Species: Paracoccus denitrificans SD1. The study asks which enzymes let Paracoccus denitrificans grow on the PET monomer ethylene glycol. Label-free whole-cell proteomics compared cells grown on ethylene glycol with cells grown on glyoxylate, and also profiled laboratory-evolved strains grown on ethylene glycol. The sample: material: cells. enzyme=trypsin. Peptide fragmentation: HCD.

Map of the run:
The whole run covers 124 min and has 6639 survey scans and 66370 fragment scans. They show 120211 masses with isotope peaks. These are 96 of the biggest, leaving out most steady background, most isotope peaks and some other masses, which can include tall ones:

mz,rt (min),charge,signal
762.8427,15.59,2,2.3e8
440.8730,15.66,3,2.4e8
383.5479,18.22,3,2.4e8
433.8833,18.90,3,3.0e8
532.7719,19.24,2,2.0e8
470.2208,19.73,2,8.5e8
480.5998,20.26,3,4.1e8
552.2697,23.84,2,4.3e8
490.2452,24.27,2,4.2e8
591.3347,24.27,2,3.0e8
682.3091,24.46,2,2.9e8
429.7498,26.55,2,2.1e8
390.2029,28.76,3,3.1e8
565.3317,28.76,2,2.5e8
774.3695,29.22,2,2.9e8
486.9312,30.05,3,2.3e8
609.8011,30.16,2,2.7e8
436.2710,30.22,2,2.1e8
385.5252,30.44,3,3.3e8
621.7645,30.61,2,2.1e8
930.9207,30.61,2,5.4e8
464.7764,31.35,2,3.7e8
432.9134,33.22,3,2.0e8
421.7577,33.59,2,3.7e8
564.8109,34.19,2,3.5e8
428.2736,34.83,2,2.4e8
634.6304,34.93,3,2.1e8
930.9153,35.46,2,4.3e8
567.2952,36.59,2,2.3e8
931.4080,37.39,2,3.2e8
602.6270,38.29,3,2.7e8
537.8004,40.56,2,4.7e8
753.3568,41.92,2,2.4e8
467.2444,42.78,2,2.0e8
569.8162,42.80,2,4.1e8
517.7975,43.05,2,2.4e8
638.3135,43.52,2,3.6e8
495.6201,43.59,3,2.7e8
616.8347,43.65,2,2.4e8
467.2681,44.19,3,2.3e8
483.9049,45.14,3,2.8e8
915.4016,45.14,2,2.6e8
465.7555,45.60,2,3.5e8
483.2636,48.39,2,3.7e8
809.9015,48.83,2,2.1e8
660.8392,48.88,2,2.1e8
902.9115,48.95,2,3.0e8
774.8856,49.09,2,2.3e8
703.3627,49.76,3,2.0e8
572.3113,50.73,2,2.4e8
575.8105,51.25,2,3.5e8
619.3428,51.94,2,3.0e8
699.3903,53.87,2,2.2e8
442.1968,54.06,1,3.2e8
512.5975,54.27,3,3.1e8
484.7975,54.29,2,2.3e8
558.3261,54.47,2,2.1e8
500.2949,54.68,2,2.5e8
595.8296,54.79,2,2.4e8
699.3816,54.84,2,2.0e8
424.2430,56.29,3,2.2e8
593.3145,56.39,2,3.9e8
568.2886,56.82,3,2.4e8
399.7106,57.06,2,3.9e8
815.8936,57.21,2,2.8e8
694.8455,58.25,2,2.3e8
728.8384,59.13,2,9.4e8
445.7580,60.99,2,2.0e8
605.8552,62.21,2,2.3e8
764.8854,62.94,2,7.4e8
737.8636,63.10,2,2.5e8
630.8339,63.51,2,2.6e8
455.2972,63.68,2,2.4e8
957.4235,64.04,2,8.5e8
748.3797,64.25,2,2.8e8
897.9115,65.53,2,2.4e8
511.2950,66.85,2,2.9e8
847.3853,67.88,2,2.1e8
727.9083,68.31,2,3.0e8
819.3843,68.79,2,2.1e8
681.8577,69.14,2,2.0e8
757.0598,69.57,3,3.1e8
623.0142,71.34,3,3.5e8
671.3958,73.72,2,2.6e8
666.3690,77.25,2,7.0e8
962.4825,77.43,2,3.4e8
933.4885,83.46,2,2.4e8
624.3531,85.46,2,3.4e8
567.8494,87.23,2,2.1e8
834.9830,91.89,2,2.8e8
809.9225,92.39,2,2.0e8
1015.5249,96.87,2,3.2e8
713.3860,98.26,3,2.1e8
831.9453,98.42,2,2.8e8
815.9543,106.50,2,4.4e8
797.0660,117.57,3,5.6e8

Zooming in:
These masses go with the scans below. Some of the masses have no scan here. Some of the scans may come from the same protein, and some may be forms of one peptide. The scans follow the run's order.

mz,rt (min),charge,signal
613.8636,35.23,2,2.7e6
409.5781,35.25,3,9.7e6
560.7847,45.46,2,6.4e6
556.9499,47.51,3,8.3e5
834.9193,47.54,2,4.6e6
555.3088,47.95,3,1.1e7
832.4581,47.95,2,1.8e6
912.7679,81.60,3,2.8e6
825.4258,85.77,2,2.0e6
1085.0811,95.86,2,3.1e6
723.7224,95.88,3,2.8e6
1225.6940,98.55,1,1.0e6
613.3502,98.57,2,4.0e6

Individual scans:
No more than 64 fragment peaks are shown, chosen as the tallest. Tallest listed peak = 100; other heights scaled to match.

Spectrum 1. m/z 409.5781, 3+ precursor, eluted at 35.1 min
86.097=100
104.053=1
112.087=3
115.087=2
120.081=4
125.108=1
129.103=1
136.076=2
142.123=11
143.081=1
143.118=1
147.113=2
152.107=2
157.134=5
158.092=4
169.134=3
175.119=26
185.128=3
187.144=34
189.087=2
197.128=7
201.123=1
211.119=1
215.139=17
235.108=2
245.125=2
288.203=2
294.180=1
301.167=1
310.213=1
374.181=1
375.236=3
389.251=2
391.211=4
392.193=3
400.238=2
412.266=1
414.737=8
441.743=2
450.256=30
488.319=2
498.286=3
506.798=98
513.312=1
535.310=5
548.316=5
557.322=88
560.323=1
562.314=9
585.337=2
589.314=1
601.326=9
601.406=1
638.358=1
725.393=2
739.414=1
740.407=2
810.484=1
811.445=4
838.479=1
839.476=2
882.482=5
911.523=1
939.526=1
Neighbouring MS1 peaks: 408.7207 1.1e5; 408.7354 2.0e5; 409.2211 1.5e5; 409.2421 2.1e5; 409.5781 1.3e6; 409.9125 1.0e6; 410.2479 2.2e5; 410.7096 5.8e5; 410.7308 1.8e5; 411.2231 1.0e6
Sequence: ITLAARPESLR (confident)
Source protein: ABC transporter related protein (Pden_0832, A1B0A0)
Explained peaks: 175.119 [y1], 288.203 [y2], 375.236 [y3], 601.326 [y5], 301.167 [y5²⁺], 414.737 [y7²⁺], 450.256 [y8²⁺], 506.798 [y9²⁺], 557.322 [y10²⁺], 215.139 [b2], 939.526 [b9], 158.092 [y1-NH3], 739.414 [y6-H2O], 740.407 [y6-NH3], 811.445 [y7-NH3], 882.482 [y8-NH3], 441.743 [y8-NH3²⁺], 498.286 [y9-NH3²⁺], 548.316 [y10-H2O²⁺], 197.128 [b2-H2O], 310.213 [b3-H2O], 187.144 [a2], 115.087 [AA-CO internal], 143.081 [AA internal], 157.134 [LA-CO internal], 185.128 [LA internal], 201.123 [SL internal], 412.266 [LAAR internal], 86.097 [imm(L/I)], 112.087 [imm(R-NH3)]

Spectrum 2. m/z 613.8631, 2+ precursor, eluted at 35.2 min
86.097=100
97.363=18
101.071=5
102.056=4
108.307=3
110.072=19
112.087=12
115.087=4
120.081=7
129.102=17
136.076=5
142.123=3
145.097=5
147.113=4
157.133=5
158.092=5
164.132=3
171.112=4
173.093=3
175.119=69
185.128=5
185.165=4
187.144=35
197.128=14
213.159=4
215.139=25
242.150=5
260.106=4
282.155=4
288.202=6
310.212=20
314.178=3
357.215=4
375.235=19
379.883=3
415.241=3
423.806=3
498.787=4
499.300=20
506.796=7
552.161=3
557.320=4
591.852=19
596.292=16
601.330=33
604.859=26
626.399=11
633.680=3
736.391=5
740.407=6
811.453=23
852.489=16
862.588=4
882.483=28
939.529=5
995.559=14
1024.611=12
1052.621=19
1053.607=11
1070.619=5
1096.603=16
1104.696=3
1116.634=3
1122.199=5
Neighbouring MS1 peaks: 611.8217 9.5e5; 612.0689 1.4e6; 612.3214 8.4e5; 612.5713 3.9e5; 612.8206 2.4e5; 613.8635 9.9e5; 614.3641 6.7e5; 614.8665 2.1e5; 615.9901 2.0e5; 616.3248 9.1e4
Same neutral mass as scan 1, in a different charge state and at about the same time. The peaks in common include scan 1's b2, b9, y1, y2, y3, y5, y9²⁺ and y10²⁺.
Sequence: ITLAARPESLR (confident)
Source protein: ABC transporter related protein (Pden_0832, A1B0A0)
Explained peaks: 175.119 [y1], 288.202 [y2], 375.235 [y3], 601.330 [y5], 506.796 [y9²⁺], 557.320 [y10²⁺], 215.139 [b2], 626.399 [b6], 852.489 [b8], 939.529 [b9], 1052.621 [b10], 158.092 [y1-NH3], 740.407 [y6-NH3], 882.483 [y8-NH3], 995.559 [y9-NH3], 1096.603 [y10-NH3], 197.128 [b2-H2O], 310.212 [b3-H2O], 187.144 [a2], 1024.611 [a10], 604.859 [parent-H2O²⁺], 157.133 [LA-CO internal], 185.128 [LA internal], 357.215 [TLAA internal], 86.097 [imm(L/I)], 102.056 [imm(E)], 112.087 [imm(R-NH3)]

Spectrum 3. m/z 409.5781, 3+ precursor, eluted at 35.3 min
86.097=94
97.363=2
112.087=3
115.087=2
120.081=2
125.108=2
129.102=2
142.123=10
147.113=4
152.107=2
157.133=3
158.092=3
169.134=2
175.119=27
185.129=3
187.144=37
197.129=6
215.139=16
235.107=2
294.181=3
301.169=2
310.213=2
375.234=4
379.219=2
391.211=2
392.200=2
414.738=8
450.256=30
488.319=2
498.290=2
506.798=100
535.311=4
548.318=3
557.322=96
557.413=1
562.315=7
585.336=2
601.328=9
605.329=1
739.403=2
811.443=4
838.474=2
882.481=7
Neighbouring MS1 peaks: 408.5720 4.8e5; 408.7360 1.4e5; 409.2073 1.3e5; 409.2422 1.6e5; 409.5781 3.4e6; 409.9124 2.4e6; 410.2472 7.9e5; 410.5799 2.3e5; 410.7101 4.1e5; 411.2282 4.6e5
The same precursor as scan 1 and at about the same time. The peaks in common include that scan's y1, y3, y5, y5²⁺, y7²⁺, y8²⁺, y9²⁺ and y10²⁺.
Sequence: ITLAARPESLR (confident)
Source protein: ABC transporter related protein (Pden_0832, A1B0A0)
Explained peaks: 175.119 [y1], 375.234 [y3], 601.328 [y5], 301.169 [y5²⁺], 379.219 [y6²⁺], 414.738 [y7²⁺], 450.256 [y8²⁺], 506.798 [y9²⁺], 557.322 [y10²⁺], 215.139 [b2], 158.092 [y1-NH3], 811.443 [y7-NH3], 882.481 [y8-NH3], 498.290 [y9-NH3²⁺], 548.318 [y10-H2O²⁺], 197.129 [b2-H2O], 310.213 [b3-H2O], 187.144 [a2], 157.133 [LA-CO internal], 185.129 [LA internal], 86.097 [imm(L/I)], 112.087 [imm(R-NH3)]

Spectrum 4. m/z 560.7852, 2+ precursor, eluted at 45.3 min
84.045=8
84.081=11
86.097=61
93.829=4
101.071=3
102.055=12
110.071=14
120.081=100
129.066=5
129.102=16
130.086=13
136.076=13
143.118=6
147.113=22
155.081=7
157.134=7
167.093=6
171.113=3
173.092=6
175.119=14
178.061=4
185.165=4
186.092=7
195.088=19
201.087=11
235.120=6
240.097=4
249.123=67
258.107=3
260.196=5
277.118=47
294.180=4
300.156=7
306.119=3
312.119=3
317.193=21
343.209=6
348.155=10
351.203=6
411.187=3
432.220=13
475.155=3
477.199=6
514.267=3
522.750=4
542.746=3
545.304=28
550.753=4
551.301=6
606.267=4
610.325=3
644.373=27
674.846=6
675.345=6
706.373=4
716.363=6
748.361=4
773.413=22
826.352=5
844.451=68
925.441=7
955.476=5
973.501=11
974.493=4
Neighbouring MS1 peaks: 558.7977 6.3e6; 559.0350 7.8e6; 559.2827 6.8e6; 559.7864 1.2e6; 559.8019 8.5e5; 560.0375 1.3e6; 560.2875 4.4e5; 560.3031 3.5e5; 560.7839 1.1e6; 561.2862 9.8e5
Sequence: FEAEVLDAAR (confident)
Source protein: ABC transporter related protein (Pden_0832, A1B0A0)
Explained peaks: 175.119 [y1], 317.193 [y3], 432.220 [y4], 545.304 [y5], 644.373 [y6], 773.413 [y7], 844.451 [y8], 973.501 [y9], 277.118 [b2], 348.155 [b3], 477.199 [b4], 955.476 [y9-H2O], 249.123 [a2], 173.092 [EA-CO internal], 201.087 [EA internal], 258.107 [DAA internal], 300.156 [AEV internal], 84.045 [imm(E-H2O)], 86.097 [imm(L/I)], 102.055 [imm(E)], 120.081 [imm(F)]

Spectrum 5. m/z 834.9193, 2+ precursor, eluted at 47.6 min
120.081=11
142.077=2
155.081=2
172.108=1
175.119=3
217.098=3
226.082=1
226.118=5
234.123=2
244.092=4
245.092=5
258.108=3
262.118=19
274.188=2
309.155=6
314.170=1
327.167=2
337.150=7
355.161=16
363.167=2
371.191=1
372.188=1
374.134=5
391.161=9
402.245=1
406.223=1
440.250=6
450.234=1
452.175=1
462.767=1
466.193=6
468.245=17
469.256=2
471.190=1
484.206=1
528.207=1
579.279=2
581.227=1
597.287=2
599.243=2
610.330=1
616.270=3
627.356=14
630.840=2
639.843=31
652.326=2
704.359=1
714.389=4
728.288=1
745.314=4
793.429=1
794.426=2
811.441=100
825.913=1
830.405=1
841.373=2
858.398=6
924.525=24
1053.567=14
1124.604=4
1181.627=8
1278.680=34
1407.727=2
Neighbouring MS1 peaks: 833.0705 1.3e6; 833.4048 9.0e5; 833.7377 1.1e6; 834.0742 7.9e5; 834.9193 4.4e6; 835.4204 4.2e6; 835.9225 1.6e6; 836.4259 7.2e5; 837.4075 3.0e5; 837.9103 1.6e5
Sequence: FNEPGAELPSPGAQVR (confident)
Source protein: ABC transporter related protein (Pden_0832, A1B0A0)
Explained peaks: 175.119 [y1], 274.188 [y2], 402.245 [y3], 627.356 [y6], 714.389 [y7], 811.441 [y8], 406.223 [y8²⁺], 924.525 [y9], 462.767 [y9²⁺], 1053.567 [y10], 1124.604 [y11], 1181.627 [y12], 1278.680 [y13], 639.843 [y13²⁺], 1407.727 [y14], 704.359 [y14²⁺], 262.118 [b2], 391.161 [b3], 616.270 [b6], 745.314 [b7], 858.398 [b8], 610.330 [y6-NH3], 793.429 [y8-H2O], 630.840 [y13-H2O²⁺], 245.092 [b2-NH3], 374.134 [b3-NH3], 471.190 [b4-NH3], 528.207 [b5-NH3], 599.243 [b6-NH3], 728.288 [b7-NH3], 841.373 [b8-NH3], 234.123 [a2], 363.167 [a3], 830.405 [a8], 825.913 [parent-H2O²⁺], 155.081 [PG internal], 226.082 [NE-H2O internal], 226.118 [PGA internal], 244.092 [NE internal], 258.108 [GAE internal], 314.170 [AEL internal], 355.161 [EPGA internal], 371.191 [GAEL internal], 468.245 [PGAEL internal], 120.081 [imm(F)]

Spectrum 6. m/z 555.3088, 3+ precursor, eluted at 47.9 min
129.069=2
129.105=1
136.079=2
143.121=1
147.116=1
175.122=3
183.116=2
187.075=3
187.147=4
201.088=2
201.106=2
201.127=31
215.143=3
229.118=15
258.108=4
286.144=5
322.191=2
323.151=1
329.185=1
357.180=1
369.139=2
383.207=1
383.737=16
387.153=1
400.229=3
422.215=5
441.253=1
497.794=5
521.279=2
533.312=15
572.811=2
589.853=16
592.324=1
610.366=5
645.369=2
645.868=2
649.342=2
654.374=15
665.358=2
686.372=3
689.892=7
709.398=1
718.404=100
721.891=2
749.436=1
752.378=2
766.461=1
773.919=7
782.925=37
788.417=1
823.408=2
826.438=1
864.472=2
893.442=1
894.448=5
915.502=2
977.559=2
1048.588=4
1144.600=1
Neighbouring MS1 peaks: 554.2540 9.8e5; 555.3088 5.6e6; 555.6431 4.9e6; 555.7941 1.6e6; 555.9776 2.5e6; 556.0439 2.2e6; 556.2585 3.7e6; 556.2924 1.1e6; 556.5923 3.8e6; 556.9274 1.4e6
Sequence: VEGAEIALDRPLPAGR (confident)
Source protein: ABC transporter related protein (Pden_0832, A1B0A0)
Explained peaks: 400.229 [y4], 610.366 [y6], 766.461 [y7], 383.737 [y7²⁺], 441.253 [y8²⁺], 497.794 [y9²⁺], 533.312 [y10²⁺], 589.853 [y11²⁺], 654.374 [y12²⁺], 689.892 [y13²⁺], 718.404 [y14²⁺], 782.925 [y15²⁺], 229.118 [b2], 357.180 [b4], 383.207 [y4-NH3], 749.436 [y7-NH3], 864.472 [y8-NH3], 977.559 [y9-NH3], 1048.588 [y10-NH3], 645.369 [y12-H2O²⁺], 645.868 [y12-NH3²⁺], 709.398 [y14-H2O²⁺], 773.919 [y15-H2O²⁺], 201.088 [AE internal], 258.108 [EGA internal], 387.153 [EGAE internal]
Another precursor seems to contribute: HANVVAGEAGGITQHIGAYQVK/4 at m/z 555.79, with 422.215 [b4], 521.279 [b5], 592.324 [b6], 649.342 [b7], 665.358 [y6], 915.502 [y8]

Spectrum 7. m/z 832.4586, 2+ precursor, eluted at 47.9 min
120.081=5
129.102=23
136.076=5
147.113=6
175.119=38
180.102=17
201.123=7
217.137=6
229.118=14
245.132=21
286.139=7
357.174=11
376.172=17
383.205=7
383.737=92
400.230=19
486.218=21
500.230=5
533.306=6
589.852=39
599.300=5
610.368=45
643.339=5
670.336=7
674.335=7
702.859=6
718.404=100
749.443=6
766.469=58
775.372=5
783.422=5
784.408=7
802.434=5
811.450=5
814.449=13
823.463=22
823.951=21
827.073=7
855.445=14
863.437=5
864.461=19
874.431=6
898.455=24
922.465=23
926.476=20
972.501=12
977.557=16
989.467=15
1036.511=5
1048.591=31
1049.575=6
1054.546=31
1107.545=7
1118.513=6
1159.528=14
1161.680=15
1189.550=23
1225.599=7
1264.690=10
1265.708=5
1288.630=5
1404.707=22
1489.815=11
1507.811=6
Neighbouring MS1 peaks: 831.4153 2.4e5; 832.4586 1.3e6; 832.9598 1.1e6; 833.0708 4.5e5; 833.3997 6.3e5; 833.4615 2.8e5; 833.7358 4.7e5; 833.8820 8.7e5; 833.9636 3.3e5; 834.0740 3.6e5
Same neutral mass as scan 6, in a different charge state and at about the same time. Recurring here: scan 6's b2, b4, y4, y6, y7, y10²⁺, y11²⁺ and y14²⁺.
Sequence: VEGAEIALDRPLPAGR (confident)
Source protein: ABC transporter related protein (Pden_0832, A1B0A0)
Explained peaks: 175.119 [y1], 400.230 [y4], 610.368 [y6], 766.469 [y7], 533.306 [y10²⁺], 589.852 [y11²⁺], 718.404 [y14²⁺], 229.118 [b2], 286.139 [b3], 357.174 [b4], 486.218 [b5], 599.300 [b6], 670.336 [b7], 783.422 [b8], 898.455 [b9], 1054.546 [b10], 1264.690 [b12], 1489.815 [b15], 383.205 [y4-NH3], 749.443 [y7-NH3], 864.461 [y8-NH3], 977.557 [y9-NH3], 1048.591 [y10-NH3], 1161.680 [y11-NH3], 201.123 [a2], 823.463 [parent-H2O²⁺], 823.951 [parent-NH3²⁺]

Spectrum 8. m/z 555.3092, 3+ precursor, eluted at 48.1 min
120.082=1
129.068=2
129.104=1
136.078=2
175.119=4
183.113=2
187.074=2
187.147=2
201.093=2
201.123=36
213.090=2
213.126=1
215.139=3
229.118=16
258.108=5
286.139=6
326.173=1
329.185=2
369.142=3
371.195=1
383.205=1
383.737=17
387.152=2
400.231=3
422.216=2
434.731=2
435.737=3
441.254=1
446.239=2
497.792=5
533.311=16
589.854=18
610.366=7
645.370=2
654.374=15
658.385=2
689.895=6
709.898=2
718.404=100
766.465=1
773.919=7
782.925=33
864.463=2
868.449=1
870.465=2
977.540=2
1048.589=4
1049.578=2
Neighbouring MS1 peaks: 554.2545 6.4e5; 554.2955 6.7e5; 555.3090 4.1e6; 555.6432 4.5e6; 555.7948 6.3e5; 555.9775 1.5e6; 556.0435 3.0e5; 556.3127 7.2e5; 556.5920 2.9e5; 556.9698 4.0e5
Same precursor as scan 6 and at about the same time. Recurring here: that scan's y8²⁺, y9²⁺, y10²⁺, y11²⁺, y12²⁺, y13²⁺, y14²⁺ and y15²⁺.
Sequence: VEGAEIALDRPLPAGR (confident)
Source protein: ABC transporter related protein (Pden_0832, A1B0A0)
Explained peaks: 175.119 [y1], 400.231 [y4], 610.366 [y6], 766.465 [y7], 383.737 [y7²⁺], 441.254 [y8²⁺], 497.792 [y9²⁺], 533.311 [y10²⁺], 589.854 [y11²⁺], 654.374 [y12²⁺], 689.895 [y13²⁺], 718.404 [y14²⁺], 782.925 [y15²⁺], 229.118 [b2], 286.139 [b3], 383.205 [y4-NH3], 864.463 [y8-NH3], 1048.589 [y10-NH3], 645.370 [y12-H2O²⁺], 773.919 [y15-H2O²⁺], 201.123 [a2], 258.108 [EGA internal], 371.195 [GAEI internal], 387.152 [EGAE internal]

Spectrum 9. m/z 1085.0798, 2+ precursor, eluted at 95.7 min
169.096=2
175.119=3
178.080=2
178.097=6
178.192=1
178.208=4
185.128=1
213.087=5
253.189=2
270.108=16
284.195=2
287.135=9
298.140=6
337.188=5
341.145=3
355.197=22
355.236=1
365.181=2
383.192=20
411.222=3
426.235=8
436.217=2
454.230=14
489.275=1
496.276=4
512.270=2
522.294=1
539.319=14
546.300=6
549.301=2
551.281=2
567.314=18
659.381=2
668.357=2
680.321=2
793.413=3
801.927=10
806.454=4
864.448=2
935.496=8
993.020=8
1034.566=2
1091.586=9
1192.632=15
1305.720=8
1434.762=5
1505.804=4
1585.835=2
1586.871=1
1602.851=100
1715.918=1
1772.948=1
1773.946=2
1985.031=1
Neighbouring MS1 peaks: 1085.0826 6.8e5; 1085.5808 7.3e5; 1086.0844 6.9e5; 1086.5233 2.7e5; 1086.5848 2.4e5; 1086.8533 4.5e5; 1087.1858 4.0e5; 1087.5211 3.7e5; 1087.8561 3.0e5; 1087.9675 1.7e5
Sequence: IAPDGIPAEITGVEFLGSVQR (confident)
Source protein: ABC transporter related protein (Pden_0832, A1B0A0)
Explained peaks: 175.119 [y1], 489.275 [y4], 546.300 [y5], 659.381 [y6], 806.454 [y7], 935.496 [y8], 1034.566 [y9], 1091.586 [y10], 1192.632 [y11], 1305.720 [y12], 1434.762 [y13], 1505.804 [y14], 1602.851 [y15], 801.927 [y15²⁺], 1715.918 [y16], 1772.948 [y17], 1985.031 [y19], 993.020 [y19²⁺], 185.128 [b2], 454.230 [b5], 567.314 [b6], 864.448 [b9], 1585.835 [y15-NH3], 793.413 [y15-NH3²⁺], 436.217 [b5-H2O], 549.301 [b6-H2O], 426.235 [a5], 539.319 [a6], 169.096 [AP internal], 213.087 [PD internal], 270.108 [PDG internal], 298.140 [PAE internal], 341.145 [APDG internal], 383.192 [PDGI internal], 411.222 [IPAE internal], 512.270 [PAEIT internal], 551.281 [PDGIPA internal], 1773.946 [y17+i]

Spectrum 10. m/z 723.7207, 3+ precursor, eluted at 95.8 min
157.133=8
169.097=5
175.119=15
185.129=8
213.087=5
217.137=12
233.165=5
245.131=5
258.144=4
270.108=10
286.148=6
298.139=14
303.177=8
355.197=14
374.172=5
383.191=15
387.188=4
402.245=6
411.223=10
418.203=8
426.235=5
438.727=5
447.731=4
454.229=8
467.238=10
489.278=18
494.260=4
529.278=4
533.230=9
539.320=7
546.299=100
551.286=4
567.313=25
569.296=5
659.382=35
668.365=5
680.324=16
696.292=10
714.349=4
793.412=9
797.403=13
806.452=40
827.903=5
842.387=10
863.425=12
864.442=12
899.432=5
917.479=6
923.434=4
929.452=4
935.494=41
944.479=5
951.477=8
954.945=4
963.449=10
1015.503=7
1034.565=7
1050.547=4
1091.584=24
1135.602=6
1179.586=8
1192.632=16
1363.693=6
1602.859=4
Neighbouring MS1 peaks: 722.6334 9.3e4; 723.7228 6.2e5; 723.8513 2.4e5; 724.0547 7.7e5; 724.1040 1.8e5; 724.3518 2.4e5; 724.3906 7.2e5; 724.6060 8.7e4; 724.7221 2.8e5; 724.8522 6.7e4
The same neutral mass as scan 9, at another charge and at about the same time. Recurring here: that scan's y5, y6, y7, y8, y9, y10, y11 and y15.
Sequence: IAPDGIPAEITGVEFLGSVQR (confident)
Source protein: ABC transporter related protein (Pden_0832, A1B0A0)
Explained peaks: 175.119 [y1], 303.177 [y2], 402.245 [y3], 489.278 [y4], 546.299 [y5], 659.382 [y6], 806.452 [y7], 935.494 [y8], 1034.565 [y9], 1091.584 [y10], 1192.632 [y11], 1602.859 [y15], 185.129 [b2], 454.229 [b5], 567.313 [b6], 864.442 [b9], 1135.602 [b12], 286.148 [y2-NH3], 529.278 [y5-NH3], 917.479 [y8-H2O], 793.412 [y15-NH3²⁺], 157.133 [a2], 426.235 [a5], 539.320 [a6], 169.097 [AP internal], 213.087 [PD internal], 258.144 [TGV internal], 270.108 [PDG internal], 298.139 [PAE internal], 383.191 [PDGI internal], 387.188 [TGVE internal], 411.223 [IPAE internal], 551.286 [PDGIPA internal], 569.296 [PAEITG internal]

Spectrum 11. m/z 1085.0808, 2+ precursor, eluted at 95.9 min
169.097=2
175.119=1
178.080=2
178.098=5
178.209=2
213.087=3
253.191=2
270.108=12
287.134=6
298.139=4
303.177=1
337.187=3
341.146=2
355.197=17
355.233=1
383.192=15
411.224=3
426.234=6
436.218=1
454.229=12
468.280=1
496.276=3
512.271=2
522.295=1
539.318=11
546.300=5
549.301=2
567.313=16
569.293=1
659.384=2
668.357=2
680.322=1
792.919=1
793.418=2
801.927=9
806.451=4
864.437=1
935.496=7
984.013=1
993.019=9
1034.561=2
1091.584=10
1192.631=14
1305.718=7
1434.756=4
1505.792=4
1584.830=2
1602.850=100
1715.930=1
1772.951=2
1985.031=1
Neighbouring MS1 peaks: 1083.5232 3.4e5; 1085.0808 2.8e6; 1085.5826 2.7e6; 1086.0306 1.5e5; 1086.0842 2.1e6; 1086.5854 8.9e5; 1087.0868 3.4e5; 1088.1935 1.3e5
The same precursor as scan 9 and at about the same time. The peaks in common include scan 9's y13, y14, y15, y15²⁺, y16, y17, y19 and y19²⁺.
Sequence: IAPDGIPAEITGVEFLGSVQR (confident)
Source protein: ABC transporter related protein (Pden_0832, A1B0A0)
Explained peaks: 175.119 [y1], 303.177 [y2], 546.300 [y5], 659.384 [y6], 806.451 [y7], 935.496 [y8], 1034.561 [y9], 1091.584 [y10], 1192.631 [y11], 1305.718 [y12], 1434.756 [y13], 1505.792 [y14], 1602.850 [y15], 801.927 [y15²⁺], 1715.930 [y16], 1772.951 [y17], 1985.031 [y19], 993.019 [y19²⁺], 454.229 [b5], 567.313 [b6], 864.437 [b9], 1584.830 [y15-H2O], 792.919 [y15-H2O²⁺], 793.418 [y15-NH3²⁺], 984.013 [y19-H2O²⁺], 436.218 [b5-H2O], 549.301 [b6-H2O], 426.234 [a5], 539.318 [a6], 169.097 [AP internal], 213.087 [PD internal], 270.108 [PDG internal], 298.139 [PAE internal], 341.146 [APDG internal], 383.192 [PDGI internal], 411.224 [IPAE internal], 512.271 [PAEIT internal], 569.293 [PAEITG internal]

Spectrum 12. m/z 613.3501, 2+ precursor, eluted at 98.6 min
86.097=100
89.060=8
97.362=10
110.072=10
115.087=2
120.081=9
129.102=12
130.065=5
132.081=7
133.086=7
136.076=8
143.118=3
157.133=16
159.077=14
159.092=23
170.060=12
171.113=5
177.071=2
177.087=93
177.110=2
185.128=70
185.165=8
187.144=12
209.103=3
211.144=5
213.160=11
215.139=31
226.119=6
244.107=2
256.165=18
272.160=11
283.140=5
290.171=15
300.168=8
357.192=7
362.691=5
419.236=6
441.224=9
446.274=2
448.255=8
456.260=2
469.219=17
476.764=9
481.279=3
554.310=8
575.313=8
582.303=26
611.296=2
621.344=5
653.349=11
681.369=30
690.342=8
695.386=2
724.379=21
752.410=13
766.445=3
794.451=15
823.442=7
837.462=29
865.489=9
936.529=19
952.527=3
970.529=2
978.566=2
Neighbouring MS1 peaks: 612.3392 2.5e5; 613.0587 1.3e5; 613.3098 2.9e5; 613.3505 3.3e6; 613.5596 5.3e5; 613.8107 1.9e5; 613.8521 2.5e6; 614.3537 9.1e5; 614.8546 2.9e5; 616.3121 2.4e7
Sequence: LAAPGAGWLVLTG (confident)
Source protein: ABC transporter related protein (Pden_0832, A1B0A0)
Explained peaks: 177.087 [y2], 290.171 [y3], 970.529 [y10], 185.128 [b2], 256.165 [b3], 481.279 [b6], 724.379 [b8], 837.462 [b9], 936.529 [b10], 159.077 [y2-H2O], 272.160 [y3-H2O], 952.527 [y10-H2O], 157.133 [a2], 185.165 [LV-CO internal], 187.144 [LT-CO internal], 213.160 [LV internal], 215.139 [LT internal], 226.119 [APG internal], 244.107 [GW internal], 283.140 [PGAG internal], 300.168 [WL internal], 357.192 [GWL internal], 456.260 [GWLV internal], 469.219 [PGAGW internal], 582.303 [PGAGWL internal], 86.097 [imm(L/I)], 159.092 [imm(W)]

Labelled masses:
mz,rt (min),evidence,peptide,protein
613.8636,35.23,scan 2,ITLAARPESLR,ABC transporter related protein (A1B0A0)
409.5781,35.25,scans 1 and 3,ITLAARPESLR,ABC transporter related protein (A1B0A0)
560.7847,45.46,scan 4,FEAEVLDAAR,ABC transporter related protein (A1B0A0)
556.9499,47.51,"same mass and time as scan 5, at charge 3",FNEPGAELPSPGAQVR,ABC transporter related protein (A1B0A0)
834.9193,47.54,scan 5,FNEPGAELPSPGAQVR,ABC transporter related protein (A1B0A0)
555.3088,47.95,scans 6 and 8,VEGAEIALDRPLPAGR,ABC transporter related protein (A1B0A0)
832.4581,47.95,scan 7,VEGAEIALDRPLPAGR,ABC transporter related protein (A1B0A0)
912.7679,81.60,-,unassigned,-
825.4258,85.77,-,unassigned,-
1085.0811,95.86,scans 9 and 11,IAPDGIPAEITGVEFLGSVQR,ABC transporter related protein (A1B0A0)
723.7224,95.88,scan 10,IAPDGIPAEITGVEFLGSVQR,ABC transporter related protein (A1B0A0)
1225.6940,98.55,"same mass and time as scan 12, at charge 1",LAAPGAGWLVLTG,ABC transporter related protein (A1B0A0)
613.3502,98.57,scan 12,LAAPGAGWLVLTG,ABC transporter related protein (A1B0A0)

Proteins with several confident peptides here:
- Scans 1, 2, 3, 4, 5, 6, 7, 8, 9, 10, 11 and 12: 6 peptides of ABC transporter related protein (Pden_0832, A1B0A0). These scans cover residues 240-249, 254-301 and 316-344 of its 344 residues.